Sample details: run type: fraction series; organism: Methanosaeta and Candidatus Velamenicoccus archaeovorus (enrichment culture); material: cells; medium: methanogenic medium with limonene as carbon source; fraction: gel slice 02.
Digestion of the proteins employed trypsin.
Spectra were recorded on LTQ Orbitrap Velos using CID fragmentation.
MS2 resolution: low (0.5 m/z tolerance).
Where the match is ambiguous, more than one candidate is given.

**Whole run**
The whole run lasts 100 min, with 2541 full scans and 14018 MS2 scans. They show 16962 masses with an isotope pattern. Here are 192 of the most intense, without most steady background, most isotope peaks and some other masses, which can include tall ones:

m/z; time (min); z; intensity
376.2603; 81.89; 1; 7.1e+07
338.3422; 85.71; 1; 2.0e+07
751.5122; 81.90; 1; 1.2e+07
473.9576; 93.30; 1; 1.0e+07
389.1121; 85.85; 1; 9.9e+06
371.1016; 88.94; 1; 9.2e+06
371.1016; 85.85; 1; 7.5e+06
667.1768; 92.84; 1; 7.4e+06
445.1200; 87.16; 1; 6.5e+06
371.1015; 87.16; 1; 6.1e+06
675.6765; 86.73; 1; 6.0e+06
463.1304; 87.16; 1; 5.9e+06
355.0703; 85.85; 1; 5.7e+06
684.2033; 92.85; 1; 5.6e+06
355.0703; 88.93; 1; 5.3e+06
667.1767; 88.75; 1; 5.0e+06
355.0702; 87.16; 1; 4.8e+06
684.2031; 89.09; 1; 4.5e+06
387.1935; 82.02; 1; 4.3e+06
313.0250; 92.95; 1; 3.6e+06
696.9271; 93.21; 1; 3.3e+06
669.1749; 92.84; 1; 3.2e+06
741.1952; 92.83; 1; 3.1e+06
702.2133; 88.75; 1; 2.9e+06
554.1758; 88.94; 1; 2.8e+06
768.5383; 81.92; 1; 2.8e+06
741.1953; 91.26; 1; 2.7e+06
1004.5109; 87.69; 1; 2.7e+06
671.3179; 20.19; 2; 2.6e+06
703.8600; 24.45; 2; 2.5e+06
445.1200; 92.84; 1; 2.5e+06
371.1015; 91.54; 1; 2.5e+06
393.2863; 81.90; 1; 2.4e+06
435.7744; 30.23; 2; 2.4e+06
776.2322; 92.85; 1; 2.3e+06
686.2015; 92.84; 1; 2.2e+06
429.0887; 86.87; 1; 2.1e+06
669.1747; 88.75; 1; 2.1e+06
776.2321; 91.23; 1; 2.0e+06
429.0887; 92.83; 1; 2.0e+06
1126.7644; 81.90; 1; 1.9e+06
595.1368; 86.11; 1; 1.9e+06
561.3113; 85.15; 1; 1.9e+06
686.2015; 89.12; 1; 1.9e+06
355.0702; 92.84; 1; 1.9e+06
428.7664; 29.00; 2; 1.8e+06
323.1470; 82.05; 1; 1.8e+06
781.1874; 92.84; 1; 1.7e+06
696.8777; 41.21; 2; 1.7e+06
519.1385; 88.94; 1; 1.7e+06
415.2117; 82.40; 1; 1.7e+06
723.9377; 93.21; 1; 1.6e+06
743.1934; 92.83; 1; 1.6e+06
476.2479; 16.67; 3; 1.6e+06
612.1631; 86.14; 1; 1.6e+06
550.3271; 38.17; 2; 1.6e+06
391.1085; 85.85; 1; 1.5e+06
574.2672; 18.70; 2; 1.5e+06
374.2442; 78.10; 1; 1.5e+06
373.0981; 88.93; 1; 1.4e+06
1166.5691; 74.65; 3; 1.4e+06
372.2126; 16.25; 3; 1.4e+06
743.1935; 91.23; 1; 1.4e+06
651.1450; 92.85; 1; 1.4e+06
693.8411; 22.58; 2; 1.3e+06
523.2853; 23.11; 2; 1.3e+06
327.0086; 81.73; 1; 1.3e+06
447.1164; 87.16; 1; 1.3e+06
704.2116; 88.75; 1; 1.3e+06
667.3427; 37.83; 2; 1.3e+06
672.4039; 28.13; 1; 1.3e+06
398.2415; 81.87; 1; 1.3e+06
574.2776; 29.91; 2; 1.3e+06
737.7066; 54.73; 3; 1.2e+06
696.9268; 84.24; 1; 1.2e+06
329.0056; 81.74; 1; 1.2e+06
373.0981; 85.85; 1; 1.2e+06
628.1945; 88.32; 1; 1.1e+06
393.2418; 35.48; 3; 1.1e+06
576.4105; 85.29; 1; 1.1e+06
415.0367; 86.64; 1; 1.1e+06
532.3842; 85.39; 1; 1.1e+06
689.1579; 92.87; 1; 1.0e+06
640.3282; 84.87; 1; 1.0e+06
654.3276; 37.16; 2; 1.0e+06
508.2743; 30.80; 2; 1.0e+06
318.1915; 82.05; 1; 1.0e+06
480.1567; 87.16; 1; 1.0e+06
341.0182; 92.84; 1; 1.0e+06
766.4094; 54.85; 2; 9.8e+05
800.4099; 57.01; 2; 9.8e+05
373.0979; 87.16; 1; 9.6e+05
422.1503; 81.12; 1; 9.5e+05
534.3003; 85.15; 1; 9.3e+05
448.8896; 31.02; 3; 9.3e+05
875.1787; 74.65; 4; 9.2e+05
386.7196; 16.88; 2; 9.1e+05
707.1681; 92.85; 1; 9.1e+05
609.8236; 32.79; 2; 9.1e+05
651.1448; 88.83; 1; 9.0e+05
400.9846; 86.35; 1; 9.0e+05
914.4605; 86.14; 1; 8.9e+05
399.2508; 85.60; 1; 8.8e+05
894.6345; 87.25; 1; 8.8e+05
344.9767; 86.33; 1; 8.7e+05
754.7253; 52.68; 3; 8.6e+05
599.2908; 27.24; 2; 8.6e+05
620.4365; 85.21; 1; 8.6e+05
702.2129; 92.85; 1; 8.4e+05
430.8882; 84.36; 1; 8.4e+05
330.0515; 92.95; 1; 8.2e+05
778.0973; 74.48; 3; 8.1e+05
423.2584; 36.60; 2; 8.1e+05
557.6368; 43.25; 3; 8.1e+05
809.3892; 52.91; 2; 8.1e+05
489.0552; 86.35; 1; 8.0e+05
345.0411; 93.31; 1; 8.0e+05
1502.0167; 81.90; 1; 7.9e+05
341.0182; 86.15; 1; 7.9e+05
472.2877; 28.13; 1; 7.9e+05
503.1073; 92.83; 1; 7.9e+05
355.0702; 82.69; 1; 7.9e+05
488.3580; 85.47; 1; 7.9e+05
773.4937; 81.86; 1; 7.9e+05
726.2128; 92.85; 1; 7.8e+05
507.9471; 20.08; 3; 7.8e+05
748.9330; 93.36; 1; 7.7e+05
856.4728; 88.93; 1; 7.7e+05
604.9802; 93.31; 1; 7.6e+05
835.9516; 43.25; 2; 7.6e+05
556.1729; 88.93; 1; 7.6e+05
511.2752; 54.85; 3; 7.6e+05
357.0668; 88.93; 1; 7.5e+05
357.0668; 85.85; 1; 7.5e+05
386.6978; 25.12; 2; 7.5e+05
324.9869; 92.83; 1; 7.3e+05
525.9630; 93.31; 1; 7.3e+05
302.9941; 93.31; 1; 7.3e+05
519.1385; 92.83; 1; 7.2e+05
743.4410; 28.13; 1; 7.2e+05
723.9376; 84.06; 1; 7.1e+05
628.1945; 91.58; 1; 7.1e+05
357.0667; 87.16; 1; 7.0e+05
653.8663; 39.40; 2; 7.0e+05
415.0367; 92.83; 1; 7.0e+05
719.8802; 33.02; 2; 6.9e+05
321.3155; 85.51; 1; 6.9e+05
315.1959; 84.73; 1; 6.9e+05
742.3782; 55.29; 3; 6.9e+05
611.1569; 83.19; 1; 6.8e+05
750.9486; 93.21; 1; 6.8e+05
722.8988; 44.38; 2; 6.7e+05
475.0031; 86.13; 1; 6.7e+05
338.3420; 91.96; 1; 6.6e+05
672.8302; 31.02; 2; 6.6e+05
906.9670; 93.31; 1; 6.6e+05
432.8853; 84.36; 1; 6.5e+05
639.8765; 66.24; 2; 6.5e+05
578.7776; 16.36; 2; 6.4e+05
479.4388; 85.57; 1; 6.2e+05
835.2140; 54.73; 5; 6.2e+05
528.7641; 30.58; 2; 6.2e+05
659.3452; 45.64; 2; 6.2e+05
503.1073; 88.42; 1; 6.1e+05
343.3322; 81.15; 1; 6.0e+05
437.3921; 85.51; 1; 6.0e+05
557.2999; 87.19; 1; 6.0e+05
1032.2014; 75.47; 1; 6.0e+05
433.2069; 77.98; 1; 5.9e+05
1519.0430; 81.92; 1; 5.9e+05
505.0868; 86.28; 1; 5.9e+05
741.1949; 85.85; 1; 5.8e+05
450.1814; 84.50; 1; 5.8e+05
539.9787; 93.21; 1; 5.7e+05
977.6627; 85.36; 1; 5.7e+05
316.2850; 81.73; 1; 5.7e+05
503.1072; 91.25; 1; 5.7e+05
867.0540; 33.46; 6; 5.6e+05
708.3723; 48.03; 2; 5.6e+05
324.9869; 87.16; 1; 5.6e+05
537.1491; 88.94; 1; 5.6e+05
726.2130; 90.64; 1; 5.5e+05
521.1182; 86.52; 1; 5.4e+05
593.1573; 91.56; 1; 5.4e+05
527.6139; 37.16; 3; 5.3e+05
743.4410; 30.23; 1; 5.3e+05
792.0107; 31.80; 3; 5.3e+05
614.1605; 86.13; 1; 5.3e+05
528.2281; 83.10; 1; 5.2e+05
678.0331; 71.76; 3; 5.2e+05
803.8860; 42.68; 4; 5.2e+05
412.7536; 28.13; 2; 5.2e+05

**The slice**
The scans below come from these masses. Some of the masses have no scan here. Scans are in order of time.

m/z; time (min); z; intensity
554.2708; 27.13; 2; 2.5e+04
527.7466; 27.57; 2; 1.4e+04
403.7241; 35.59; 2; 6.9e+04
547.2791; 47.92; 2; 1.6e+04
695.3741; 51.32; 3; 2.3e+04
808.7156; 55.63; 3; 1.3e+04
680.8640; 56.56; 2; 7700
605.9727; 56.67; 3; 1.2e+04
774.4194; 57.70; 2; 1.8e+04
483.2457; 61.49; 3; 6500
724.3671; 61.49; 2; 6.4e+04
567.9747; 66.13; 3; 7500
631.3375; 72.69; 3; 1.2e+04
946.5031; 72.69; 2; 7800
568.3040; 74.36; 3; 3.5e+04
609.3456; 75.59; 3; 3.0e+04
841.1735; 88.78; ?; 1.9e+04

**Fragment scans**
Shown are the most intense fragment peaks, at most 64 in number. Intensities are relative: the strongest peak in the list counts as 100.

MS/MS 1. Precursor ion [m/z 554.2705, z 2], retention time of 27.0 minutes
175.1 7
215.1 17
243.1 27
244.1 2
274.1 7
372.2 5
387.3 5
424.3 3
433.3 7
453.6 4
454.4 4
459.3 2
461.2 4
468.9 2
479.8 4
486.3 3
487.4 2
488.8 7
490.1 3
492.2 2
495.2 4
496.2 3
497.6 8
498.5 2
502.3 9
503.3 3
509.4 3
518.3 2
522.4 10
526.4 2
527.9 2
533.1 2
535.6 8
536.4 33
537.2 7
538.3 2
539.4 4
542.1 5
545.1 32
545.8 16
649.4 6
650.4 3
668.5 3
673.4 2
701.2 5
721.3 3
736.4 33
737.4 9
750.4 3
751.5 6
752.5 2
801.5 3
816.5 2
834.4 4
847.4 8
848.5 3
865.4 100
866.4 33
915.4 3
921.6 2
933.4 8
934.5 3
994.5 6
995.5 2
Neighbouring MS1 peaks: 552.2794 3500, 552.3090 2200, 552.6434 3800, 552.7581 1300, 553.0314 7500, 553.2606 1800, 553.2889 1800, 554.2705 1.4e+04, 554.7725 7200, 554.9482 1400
First choice: LEESM[Oxidation]DLVR
Reliability: 99%
Ion assignments:
y1+: 175.1
y2+: 274.1
y3+: 387.3
y4+: 502.3
y5+: 649.4
y6+: 736.4
y7+: 865.4
y8+: 994.5
y8++: 497.6
b2+: 243.1
b3+: 372.2
b4+: 459.3
b6+: 721.3
b7+: 834.4
b8+: 933.4
y7-H2O+: 847.4
b7-H2O+: 816.5
b8-H2O+: 915.4
a2+: 215.1
prec-H2O++: 545.1
y4+ iso1: 503.3
y5+ iso1: 650.4
y6+ iso1: 737.4
y7+ iso1: 866.4
b8+ iso1: 934.5
y8+ iso1: 995.5

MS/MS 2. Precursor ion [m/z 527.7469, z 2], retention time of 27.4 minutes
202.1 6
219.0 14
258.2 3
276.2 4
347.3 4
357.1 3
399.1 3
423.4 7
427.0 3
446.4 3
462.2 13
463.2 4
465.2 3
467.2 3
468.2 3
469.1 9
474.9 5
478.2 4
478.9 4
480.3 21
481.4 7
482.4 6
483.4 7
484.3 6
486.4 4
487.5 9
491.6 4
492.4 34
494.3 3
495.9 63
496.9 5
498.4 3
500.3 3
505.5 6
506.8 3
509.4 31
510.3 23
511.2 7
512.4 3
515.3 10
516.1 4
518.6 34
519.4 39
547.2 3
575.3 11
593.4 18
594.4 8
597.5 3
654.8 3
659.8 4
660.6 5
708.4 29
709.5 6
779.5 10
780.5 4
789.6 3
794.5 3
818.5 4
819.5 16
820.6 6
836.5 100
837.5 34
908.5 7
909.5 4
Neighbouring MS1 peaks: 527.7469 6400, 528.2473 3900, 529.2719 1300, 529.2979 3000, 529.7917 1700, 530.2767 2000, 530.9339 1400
First choice: AM[Oxidation]QDLGFEK
Reliability: 99%
Ion assignments:
y2+: 276.2
y3+: 423.4
y4+: 480.3
y5+: 593.4
y6+: 708.4
y7+: 836.5
y8++: 492.4
b2+: 219.0
b3+: 347.3
b4+: 462.2
b5+: 575.3
b7+: 779.5
b8+: 908.5
y2-H2O+: 258.2
y7-H2O+: 818.5
y7-NH3+: 819.5
prec-H2O++: 518.6
b4+ iso1: 463.2
y4+ iso1: 481.4
y5+ iso1: 594.4
y6+ iso1: 709.5
b7+ iso1: 780.5
y7-NH3+ iso1: 820.6
y7+ iso1: 837.5
b8+ iso1: 909.5

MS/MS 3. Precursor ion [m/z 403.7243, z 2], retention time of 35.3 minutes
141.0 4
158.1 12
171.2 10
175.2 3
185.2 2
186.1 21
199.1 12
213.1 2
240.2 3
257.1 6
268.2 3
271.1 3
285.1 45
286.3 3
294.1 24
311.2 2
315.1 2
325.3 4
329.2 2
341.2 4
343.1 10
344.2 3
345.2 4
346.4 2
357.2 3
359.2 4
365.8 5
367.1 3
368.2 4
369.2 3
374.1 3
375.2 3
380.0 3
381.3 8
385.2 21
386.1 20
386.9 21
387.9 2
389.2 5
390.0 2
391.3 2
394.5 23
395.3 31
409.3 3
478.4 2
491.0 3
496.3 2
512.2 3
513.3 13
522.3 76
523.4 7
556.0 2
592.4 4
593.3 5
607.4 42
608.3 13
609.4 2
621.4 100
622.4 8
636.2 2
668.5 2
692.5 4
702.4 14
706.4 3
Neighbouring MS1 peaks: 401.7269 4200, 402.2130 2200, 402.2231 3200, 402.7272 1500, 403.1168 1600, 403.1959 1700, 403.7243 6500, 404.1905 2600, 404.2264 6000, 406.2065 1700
First choice: GINIDFK
Reliability: 75%
Ion assignments:
y2+: 294.1
y3+: 409.3
y4+: 522.3
b2+: 171.2
b3+: 285.1
b5+: 513.3
b3-NH3+: 268.2
b4-NH3+: 381.3
b5-NH3+: 496.3
a3+: 257.1
y4+ iso1: 523.4

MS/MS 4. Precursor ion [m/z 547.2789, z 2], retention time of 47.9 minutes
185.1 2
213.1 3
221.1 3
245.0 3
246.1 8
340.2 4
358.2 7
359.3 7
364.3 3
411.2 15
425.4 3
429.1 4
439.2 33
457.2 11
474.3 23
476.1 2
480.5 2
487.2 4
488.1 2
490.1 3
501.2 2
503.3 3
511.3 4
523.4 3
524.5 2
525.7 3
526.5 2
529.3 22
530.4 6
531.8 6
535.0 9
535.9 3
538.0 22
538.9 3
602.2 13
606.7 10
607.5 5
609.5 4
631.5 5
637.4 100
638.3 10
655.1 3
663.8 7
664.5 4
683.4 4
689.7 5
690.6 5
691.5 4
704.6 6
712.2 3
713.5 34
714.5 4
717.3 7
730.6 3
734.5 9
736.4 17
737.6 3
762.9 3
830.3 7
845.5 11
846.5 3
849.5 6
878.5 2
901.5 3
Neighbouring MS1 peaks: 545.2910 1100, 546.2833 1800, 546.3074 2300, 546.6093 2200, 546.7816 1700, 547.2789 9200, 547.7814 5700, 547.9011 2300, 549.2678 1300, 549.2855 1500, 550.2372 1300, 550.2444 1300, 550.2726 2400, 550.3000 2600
First choice: EDLVYDIAR
Reliability: 99%
Ion assignments:
y2+: 246.1
y3+: 359.3
y4+: 474.3
y5+: 637.4
y6+: 736.4
y7+: 849.5
b2+: 245.0
b3+: 358.2
b4+: 457.2
b3-H2O+: 340.2
b4-H2O+: 439.2
b5-H2O+: 602.2
b6-H2O+: 717.3
b7-H2O+: 830.3
b8-H2O+: 901.5
y5+ iso1: 638.3
y6+ iso1: 737.6

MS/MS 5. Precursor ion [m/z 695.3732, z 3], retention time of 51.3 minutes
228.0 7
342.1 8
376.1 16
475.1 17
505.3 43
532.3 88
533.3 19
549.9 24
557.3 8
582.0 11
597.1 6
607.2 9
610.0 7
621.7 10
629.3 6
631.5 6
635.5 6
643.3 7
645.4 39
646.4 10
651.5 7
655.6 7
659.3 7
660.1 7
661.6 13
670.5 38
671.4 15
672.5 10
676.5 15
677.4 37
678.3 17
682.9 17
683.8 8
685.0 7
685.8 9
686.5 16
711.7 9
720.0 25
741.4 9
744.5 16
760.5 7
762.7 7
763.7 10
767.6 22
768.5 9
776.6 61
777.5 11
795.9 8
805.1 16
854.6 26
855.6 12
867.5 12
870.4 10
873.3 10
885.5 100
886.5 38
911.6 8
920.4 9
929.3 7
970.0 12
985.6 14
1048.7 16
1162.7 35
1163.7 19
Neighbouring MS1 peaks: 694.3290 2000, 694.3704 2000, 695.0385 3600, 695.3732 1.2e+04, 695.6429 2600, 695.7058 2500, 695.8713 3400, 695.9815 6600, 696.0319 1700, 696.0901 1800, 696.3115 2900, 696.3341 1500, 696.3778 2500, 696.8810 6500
First choice: KVETVLAEDPQEVLGVNSR with an M+1 precursor
Reliability: 99%
Ion assignments:
y3+: 376.1
y4+: 475.1
y5+: 532.3
y6+: 645.4
y7+: 744.5
y8+: 873.3
y10++: 549.9
y11++: 607.2
y14++: 763.7
b2+: 228.0
b5+: 557.3
b7+: 741.4
b8+: 870.4
b9+: 985.6
b13++: 720.0
b14++: 776.6
b15++: 805.1
b16++: 854.6
b17++: 911.6
b11-H2O++: 597.1
b12-H2O++: 661.6
b14-H2O++: 767.6
b15-H2O++: 795.9
b6+ or b12++: 670.5
y5+ iso1: 533.3
y6+ iso1: 646.4

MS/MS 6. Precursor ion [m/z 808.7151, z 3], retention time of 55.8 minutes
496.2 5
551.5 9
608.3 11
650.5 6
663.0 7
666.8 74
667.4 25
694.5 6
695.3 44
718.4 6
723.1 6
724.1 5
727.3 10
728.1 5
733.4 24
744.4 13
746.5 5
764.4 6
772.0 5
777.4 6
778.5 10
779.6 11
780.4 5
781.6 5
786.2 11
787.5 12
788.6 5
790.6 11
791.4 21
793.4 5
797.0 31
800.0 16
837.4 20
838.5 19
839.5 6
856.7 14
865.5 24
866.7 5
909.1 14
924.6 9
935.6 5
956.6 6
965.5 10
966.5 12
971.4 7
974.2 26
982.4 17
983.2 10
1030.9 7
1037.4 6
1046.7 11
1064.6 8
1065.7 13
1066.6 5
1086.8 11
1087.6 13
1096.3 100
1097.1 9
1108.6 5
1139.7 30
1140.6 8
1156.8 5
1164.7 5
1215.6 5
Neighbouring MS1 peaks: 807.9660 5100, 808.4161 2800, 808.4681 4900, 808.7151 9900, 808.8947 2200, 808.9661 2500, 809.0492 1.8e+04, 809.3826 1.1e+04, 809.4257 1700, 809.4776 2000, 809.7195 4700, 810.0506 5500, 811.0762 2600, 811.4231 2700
First choice: KQYEDLM[Oxidation]LATDEYLSM[Oxidation]QVSK
Reliability: 99%
Ion assignments:
y6+: 695.3
y8+: 971.4
y10+: 1215.6
y12++: 694.5
b6+: 777.4
b7+: 924.6
b9+: 1108.6
b11++: 663.0
b12++: 727.3
b14++: 865.5
b15++: 909.1
b16++: 982.4
b17++: 1046.7
b18++: 1096.3
b19++: 1139.7
y7-NH3+: 791.4
b13-H2O++: 800.0
y5+ or y10++: 608.3

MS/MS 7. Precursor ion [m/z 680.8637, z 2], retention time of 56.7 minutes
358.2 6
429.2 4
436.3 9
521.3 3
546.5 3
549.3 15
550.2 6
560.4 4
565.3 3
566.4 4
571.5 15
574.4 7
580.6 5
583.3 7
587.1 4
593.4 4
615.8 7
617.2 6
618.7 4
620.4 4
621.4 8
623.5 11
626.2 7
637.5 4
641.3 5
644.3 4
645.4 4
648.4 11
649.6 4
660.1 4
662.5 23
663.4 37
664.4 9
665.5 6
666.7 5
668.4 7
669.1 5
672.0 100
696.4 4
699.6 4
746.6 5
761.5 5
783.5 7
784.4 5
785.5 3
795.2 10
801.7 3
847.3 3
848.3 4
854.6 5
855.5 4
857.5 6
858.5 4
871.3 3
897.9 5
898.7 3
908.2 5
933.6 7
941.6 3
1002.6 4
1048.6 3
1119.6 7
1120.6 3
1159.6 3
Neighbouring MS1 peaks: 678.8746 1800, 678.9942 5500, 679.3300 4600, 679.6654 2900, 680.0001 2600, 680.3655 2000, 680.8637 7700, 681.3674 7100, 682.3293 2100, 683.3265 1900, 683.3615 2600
First choice: QLADGDIVLFNR
Reliability: 95%
Ion assignments:
y3+: 436.3
y4+: 549.3
y5+: 648.4
y6+: 761.5
y8+: 933.6
y9+: 1048.6
y10+: 1119.6
b6-NH3+: 583.3
b7-NH3+: 696.4
prec-H2O++: 672.0
y4+ iso1: 550.2
y5+ iso1: 649.6
y10+ iso1: 1120.6

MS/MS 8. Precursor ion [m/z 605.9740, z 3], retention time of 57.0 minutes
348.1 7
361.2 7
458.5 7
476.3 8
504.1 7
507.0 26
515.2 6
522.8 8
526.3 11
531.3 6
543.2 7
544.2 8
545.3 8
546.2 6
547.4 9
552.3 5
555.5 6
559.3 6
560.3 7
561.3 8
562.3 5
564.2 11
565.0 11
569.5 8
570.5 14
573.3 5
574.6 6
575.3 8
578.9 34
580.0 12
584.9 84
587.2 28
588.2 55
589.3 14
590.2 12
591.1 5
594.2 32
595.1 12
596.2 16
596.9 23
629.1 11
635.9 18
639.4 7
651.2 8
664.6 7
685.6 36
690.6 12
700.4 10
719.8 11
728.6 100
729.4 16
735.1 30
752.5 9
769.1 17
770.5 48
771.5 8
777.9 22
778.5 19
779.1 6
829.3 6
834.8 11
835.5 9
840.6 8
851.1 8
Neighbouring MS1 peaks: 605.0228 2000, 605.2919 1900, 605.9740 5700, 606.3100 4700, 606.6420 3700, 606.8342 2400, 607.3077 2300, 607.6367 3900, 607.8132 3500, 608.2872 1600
First choice: none found

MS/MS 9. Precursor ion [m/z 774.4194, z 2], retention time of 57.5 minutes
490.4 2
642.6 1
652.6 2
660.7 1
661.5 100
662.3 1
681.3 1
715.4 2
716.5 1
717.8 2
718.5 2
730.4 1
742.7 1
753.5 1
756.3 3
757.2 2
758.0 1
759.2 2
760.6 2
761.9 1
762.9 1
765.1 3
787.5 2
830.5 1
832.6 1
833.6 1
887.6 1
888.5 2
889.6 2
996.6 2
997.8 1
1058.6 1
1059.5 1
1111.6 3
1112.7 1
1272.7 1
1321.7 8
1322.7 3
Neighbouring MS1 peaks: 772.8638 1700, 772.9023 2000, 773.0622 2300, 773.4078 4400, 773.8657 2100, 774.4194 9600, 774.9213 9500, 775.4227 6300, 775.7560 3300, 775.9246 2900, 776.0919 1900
First choice: ILPIDYDEVTITR
Reliability: 99%
Ion assignments:
y4+: 490.4
y9+: 1111.6
y11+: 1321.7
y11++: 661.5
b6+: 715.4
y11-H2O++: 652.6
b6+ iso1: 716.5
y9+ iso1: 1112.7
y11+ iso1: 1322.7

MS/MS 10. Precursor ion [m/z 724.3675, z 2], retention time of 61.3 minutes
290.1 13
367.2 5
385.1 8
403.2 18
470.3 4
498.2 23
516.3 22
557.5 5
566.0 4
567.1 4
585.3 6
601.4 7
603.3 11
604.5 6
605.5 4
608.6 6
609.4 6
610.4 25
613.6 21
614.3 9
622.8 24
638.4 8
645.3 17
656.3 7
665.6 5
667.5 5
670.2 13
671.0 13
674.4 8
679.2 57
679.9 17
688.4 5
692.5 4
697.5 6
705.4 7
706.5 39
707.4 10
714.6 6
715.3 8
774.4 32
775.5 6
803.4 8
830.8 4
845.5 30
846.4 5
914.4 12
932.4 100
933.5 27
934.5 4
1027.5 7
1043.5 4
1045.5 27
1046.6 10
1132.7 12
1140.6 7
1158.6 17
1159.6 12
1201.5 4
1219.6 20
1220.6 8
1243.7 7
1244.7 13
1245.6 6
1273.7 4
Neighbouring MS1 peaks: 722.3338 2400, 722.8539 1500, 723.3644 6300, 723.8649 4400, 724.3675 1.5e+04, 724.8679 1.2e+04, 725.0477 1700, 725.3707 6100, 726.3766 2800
First choice: DISSLSAEELLDR
Reliability: 99%
Ion assignments:
y2+: 290.1
y5+: 645.3
y6+: 774.4
y7+: 845.5
y8+: 932.4
y10+: 1132.7
y11+: 1219.6
y11++: 610.4
b6+: 603.3
b7+: 674.4
b8+: 803.4
b11+: 1158.6
b12+: 1273.7
y11-H2O+: 1201.5
b5-H2O+: 498.2
b6-H2O+: 585.3
b7-H2O+: 656.3
b11-H2O+: 1140.6
b4+ or y3+: 403.2
b5+ or y4+: 516.3
b9-H2O+ or y8-H2O+: 914.4
y9+ or b10+: 1045.5
prec-H2O++: 715.3
y6+ iso1: 775.5
y7+ iso1: 846.4
y8+ iso1: 933.5
b11+ iso1: 1159.6
y11+ iso1: 1220.6

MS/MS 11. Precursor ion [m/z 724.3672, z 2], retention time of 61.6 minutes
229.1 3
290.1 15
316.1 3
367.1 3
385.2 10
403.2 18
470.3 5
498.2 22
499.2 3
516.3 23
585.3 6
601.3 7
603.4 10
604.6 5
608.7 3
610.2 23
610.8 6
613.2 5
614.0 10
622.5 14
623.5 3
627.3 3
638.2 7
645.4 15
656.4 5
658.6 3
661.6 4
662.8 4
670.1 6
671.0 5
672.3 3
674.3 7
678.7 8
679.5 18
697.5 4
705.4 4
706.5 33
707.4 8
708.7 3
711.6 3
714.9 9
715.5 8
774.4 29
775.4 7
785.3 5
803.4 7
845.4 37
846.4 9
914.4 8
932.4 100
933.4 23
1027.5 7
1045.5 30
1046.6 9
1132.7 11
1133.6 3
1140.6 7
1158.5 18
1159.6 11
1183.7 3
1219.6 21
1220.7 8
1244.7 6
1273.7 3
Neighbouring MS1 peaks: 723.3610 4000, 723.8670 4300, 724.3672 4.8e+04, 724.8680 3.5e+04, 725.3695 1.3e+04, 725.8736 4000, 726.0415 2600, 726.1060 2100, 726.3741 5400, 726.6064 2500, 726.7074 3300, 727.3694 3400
The same precursor as scan 10 and at about the same time. Recurring here: scan 10's y2+, y5+, y6+, y7+, y8+, y10+, y11+ and y11++.
First choice: DISSLSAEELLDR
Reliability: 99%
Ion assignments:
y2+: 290.1
y5+: 645.4
y6+: 774.4
y7+: 845.4
y8+: 932.4
y10+: 1132.7
y11+: 1219.6
y11++: 610.2
b2+: 229.1
b3+: 316.1
b6+: 603.4
b7+: 674.3
b8+: 803.4
b11+: 1158.5
b12+: 1273.7
y5-H2O+: 627.3
b5-H2O+: 498.2
b6-H2O+: 585.3
b7-H2O+: 656.4
b11-H2O+: 1140.6
y3-H2O+ or b4-H2O+: 385.2
b4+ or y3+: 403.2
b5+ or y4+: 516.3
b9-H2O+ or y8-H2O+: 914.4
y9+ or b10+: 1045.5
prec-H2O++: 715.5
y7+ iso1: 846.4
y8+ iso1: 933.4
y10+ iso1: 1133.6
b11+ iso1: 1159.6
y11+ iso1: 1220.7

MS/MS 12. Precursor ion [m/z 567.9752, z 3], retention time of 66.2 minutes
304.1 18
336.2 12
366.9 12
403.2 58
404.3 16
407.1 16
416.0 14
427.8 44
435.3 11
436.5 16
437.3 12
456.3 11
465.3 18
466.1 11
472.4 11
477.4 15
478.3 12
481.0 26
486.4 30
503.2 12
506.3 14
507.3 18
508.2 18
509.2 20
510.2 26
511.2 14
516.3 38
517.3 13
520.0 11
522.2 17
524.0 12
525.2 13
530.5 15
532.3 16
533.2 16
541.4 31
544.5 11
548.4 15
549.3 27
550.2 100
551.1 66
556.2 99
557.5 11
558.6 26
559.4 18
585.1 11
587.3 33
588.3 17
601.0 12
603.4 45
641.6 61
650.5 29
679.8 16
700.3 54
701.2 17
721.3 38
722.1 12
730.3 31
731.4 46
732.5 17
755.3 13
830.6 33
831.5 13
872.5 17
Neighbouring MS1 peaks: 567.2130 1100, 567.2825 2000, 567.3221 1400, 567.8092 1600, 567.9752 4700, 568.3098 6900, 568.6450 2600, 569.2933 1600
First choice: NGATGTIGTVVQSLVER
Reliability: 99%
Ion assignments:
y2+: 304.1
y3+: 403.2
y4+: 516.3
y5+: 603.4
y6+: 731.4
y7+: 830.6
y8++: 465.3
y10++: 544.5
y11++: 601.0
y13++: 679.8
y14++: 730.3
b10+: 872.5
b11++: 486.4
b12++: 550.2
b14++: 650.5
b15++: 700.3
b10-H2O++: 427.8
b12-H2O++: 541.4
y3+ iso1: 404.3
y4+ iso1: 517.3
y6+ iso1: 732.5
y7+ iso1: 831.5

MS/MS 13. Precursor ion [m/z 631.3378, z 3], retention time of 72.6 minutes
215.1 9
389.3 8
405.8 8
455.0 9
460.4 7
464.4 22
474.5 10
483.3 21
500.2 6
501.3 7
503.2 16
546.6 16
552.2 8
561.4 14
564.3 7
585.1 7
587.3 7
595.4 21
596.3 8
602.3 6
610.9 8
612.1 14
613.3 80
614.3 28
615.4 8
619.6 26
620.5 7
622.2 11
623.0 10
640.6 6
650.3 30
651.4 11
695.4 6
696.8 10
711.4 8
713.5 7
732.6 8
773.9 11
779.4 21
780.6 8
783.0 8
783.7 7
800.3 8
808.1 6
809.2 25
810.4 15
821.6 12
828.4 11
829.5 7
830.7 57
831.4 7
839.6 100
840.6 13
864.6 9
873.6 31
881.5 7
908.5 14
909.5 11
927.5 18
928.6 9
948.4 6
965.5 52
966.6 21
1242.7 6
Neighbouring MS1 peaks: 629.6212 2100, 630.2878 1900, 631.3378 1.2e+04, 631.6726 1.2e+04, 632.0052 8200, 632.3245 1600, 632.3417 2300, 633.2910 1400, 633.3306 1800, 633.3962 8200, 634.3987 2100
First choice: TILTALGTGVGEEFNLEK
Reliability: 99%
Ion assignments:
y3+: 389.3
y4+: 503.2
y5+: 650.3
y6+: 779.4
y7+: 908.5
y8+: 965.5
y8++: 483.3
y10++: 561.4
y11++: 612.1
y12++: 640.6
y13++: 696.8
y14++: 732.6
y15++: 783.0
y16++: 839.6
b2+: 215.1
b5+: 500.2
b6+: 613.3
b9+: 828.4
b10+: 927.5
b10++: 464.4
b13+: 1242.7
b13++: 622.2
b14++: 695.4
b16++: 809.2
b17++: 873.6
y8-NH3+: 948.4
y10-H2O++: 552.2
y15-H2O++: 773.9
b6-H2O+: 595.4
b9-H2O++: 405.8
b17-H2O++: 864.6
b6-H2O+ iso1: 596.3
b6+ iso1: 614.3
y5+ iso1: 651.4
y6+ iso1: 780.6
b9+ iso1: 829.5
b10+ iso1: 928.6

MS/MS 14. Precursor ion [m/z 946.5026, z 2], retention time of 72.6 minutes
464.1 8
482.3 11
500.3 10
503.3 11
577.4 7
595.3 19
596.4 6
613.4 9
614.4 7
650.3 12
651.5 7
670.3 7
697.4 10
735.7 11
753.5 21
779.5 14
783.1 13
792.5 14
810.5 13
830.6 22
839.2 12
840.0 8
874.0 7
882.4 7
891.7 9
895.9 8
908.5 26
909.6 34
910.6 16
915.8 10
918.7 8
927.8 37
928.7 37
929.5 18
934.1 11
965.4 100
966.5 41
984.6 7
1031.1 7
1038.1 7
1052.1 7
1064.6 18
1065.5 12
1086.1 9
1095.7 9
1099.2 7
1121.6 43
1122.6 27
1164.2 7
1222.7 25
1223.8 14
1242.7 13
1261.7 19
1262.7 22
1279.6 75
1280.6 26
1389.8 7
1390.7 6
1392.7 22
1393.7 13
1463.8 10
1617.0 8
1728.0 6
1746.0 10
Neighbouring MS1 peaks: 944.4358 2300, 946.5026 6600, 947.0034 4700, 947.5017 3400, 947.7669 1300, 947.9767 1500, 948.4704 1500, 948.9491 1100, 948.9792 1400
The same neutral mass as scan 13, in a different charge state and at about the same time. Recurring here: scan 13's b10+, b13+, y4+, y5+, y6+, y7+, y8+ and y15++.
First choice: TILTALGTGVGEEFNLEK
Reliability: 99%
Ion assignments:
y4+: 503.3
y5+: 650.3
y6+: 779.5
y7+: 908.5
y8+: 965.4
y9+: 1064.6
y10+: 1121.6
y11+: 1222.7
y12+: 1279.6
y13+: 1392.7
y14+: 1463.8
y15++: 783.1
b5+: 500.3
b6+: 613.4
b7+: 670.3
b10+: 927.8
b11+: 984.6
b13+: 1242.7
b14+: 1389.8
b16+: 1617.0
b17+: 1746.0
y12-H2O+: 1261.7
y12-NH3+: 1262.7
y16-H2O++: 830.6
b5-H2O+: 482.3
b6-H2O+: 595.3
b8-H2O+: 753.5
b9-H2O+: 810.5
b10-H2O+: 909.6
b12-H2O+: 1095.7
b17-H2O+: 1728.0
b10-H2O+ iso1: 910.6
y8+ iso1: 966.5
y9+ iso1: 1065.5
y10+ iso1: 1122.6
y11+ iso1: 1223.8
y12+ iso1: 1280.6
b14+ iso1: 1390.7
y13+ iso1: 1393.7

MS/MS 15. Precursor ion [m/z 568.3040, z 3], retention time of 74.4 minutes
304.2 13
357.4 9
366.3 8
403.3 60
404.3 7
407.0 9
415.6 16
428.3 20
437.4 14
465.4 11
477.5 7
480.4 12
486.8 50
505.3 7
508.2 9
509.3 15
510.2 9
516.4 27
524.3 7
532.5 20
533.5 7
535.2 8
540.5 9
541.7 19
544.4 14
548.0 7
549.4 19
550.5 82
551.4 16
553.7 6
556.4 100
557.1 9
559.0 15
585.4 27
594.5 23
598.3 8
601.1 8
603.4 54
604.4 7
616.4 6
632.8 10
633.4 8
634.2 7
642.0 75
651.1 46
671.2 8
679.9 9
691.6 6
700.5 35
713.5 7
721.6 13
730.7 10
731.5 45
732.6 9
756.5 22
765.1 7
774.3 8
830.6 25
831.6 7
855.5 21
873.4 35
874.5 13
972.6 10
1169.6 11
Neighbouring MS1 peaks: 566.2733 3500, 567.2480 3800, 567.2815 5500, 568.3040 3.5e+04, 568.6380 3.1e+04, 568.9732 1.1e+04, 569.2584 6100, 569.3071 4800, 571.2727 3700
Compared with scan 12, this peptide measures about 0.99 Da heavier. Recurring here: that scan's y5+, y6+, y7+, y8++, y10++, y11++, y13++ and y14++.
First choice: N[Deamidated]GATGTIGTVVQSLVER
Reliability: 95%
Ion assignments:
y2+: 304.2
y3+: 403.3
y4+: 516.4
y5+: 603.4
y6+: 731.5
y6++: 366.3
y7+: 830.6
y8++: 465.4
y10++: 544.4
y11++: 601.1
y13++: 679.9
y14++: 730.7
b7+: 616.4
b9+: 774.3
b10+: 873.4
b10++: 437.4
b11+: 972.6
b11++: 486.8
b13++: 594.5
b14++: 651.1
b15++: 700.5
b16++: 765.1
y6-H2O+: 713.5
y13-H2O++: 671.2
y14-H2O++: 721.6
b7-H2O+: 598.3
b10-H2O+: 855.5
b10-H2O++: 428.3
b13-H2O+: 1169.6
b14-H2O++: 642.0
b15-H2O++: 691.6
y5-H2O+ or b13-H2O++: 585.4
y3+ iso1: 404.3
y5+ iso1: 604.4
y6+ iso1: 732.6
y7+ iso1: 831.6
b10+ iso1: 874.5

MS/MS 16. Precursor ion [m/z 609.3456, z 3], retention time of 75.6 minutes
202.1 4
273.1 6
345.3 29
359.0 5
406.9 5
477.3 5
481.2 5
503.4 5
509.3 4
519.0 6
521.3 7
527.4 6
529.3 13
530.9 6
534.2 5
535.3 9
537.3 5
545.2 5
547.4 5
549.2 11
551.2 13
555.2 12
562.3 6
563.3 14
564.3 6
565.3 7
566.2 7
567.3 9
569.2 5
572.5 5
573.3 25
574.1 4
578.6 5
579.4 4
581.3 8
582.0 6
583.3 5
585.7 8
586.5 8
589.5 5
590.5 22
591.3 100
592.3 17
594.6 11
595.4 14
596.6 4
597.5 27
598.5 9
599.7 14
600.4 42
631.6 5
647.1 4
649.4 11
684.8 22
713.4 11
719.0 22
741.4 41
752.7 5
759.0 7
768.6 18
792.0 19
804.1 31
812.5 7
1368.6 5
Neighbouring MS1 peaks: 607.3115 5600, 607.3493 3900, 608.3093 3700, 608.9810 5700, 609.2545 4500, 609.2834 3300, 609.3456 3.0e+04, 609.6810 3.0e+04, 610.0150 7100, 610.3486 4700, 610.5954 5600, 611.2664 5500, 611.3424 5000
First choice: SNAVDLIVIDSVAALTPK
Reliability: 90%
Ion assignments:
y3+: 345.3
y5+: 529.3
y6+: 600.4
b2+: 202.1
b3+: 273.1
b7+: 713.4
b8+: 812.5
b13++: 649.4
b14+: 1368.6
b14++: 684.8
b15++: 741.4
b16++: 792.0
y14-H2O++: 719.0
y16-H2O++: 804.1
b11-H2O++: 555.2
y15-H2O++ or y8-H2O+: 768.6

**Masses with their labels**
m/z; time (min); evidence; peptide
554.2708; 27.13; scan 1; LEESM[Oxidation]DLVR
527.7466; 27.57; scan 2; AM[Oxidation]QDLGFEK
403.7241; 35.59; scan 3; GINIDFK (uncertain)
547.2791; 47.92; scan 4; EDLVYDIAR
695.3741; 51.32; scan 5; KVETVLAEDPQEVLGVNSR with an M+1 precursor
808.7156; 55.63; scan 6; KQYEDLM[Oxidation]LATDEYLSM[Oxidation]QVSK
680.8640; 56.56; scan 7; QLADGDIVLFNR
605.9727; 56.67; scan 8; unknown
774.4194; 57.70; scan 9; ILPIDYDEVTITR
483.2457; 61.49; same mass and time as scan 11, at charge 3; DISSLSAEELLDR
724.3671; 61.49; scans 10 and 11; DISSLSAEELLDR
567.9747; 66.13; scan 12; NGATGTIGTVVQSLVER
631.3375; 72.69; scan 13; TILTALGTGVGEEFNLEK
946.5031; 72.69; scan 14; TILTALGTGVGEEFNLEK
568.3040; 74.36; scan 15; N[Deamidated]GATGTIGTVVQSLVER
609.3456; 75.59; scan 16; SNAVDLIVIDSVAALTPK
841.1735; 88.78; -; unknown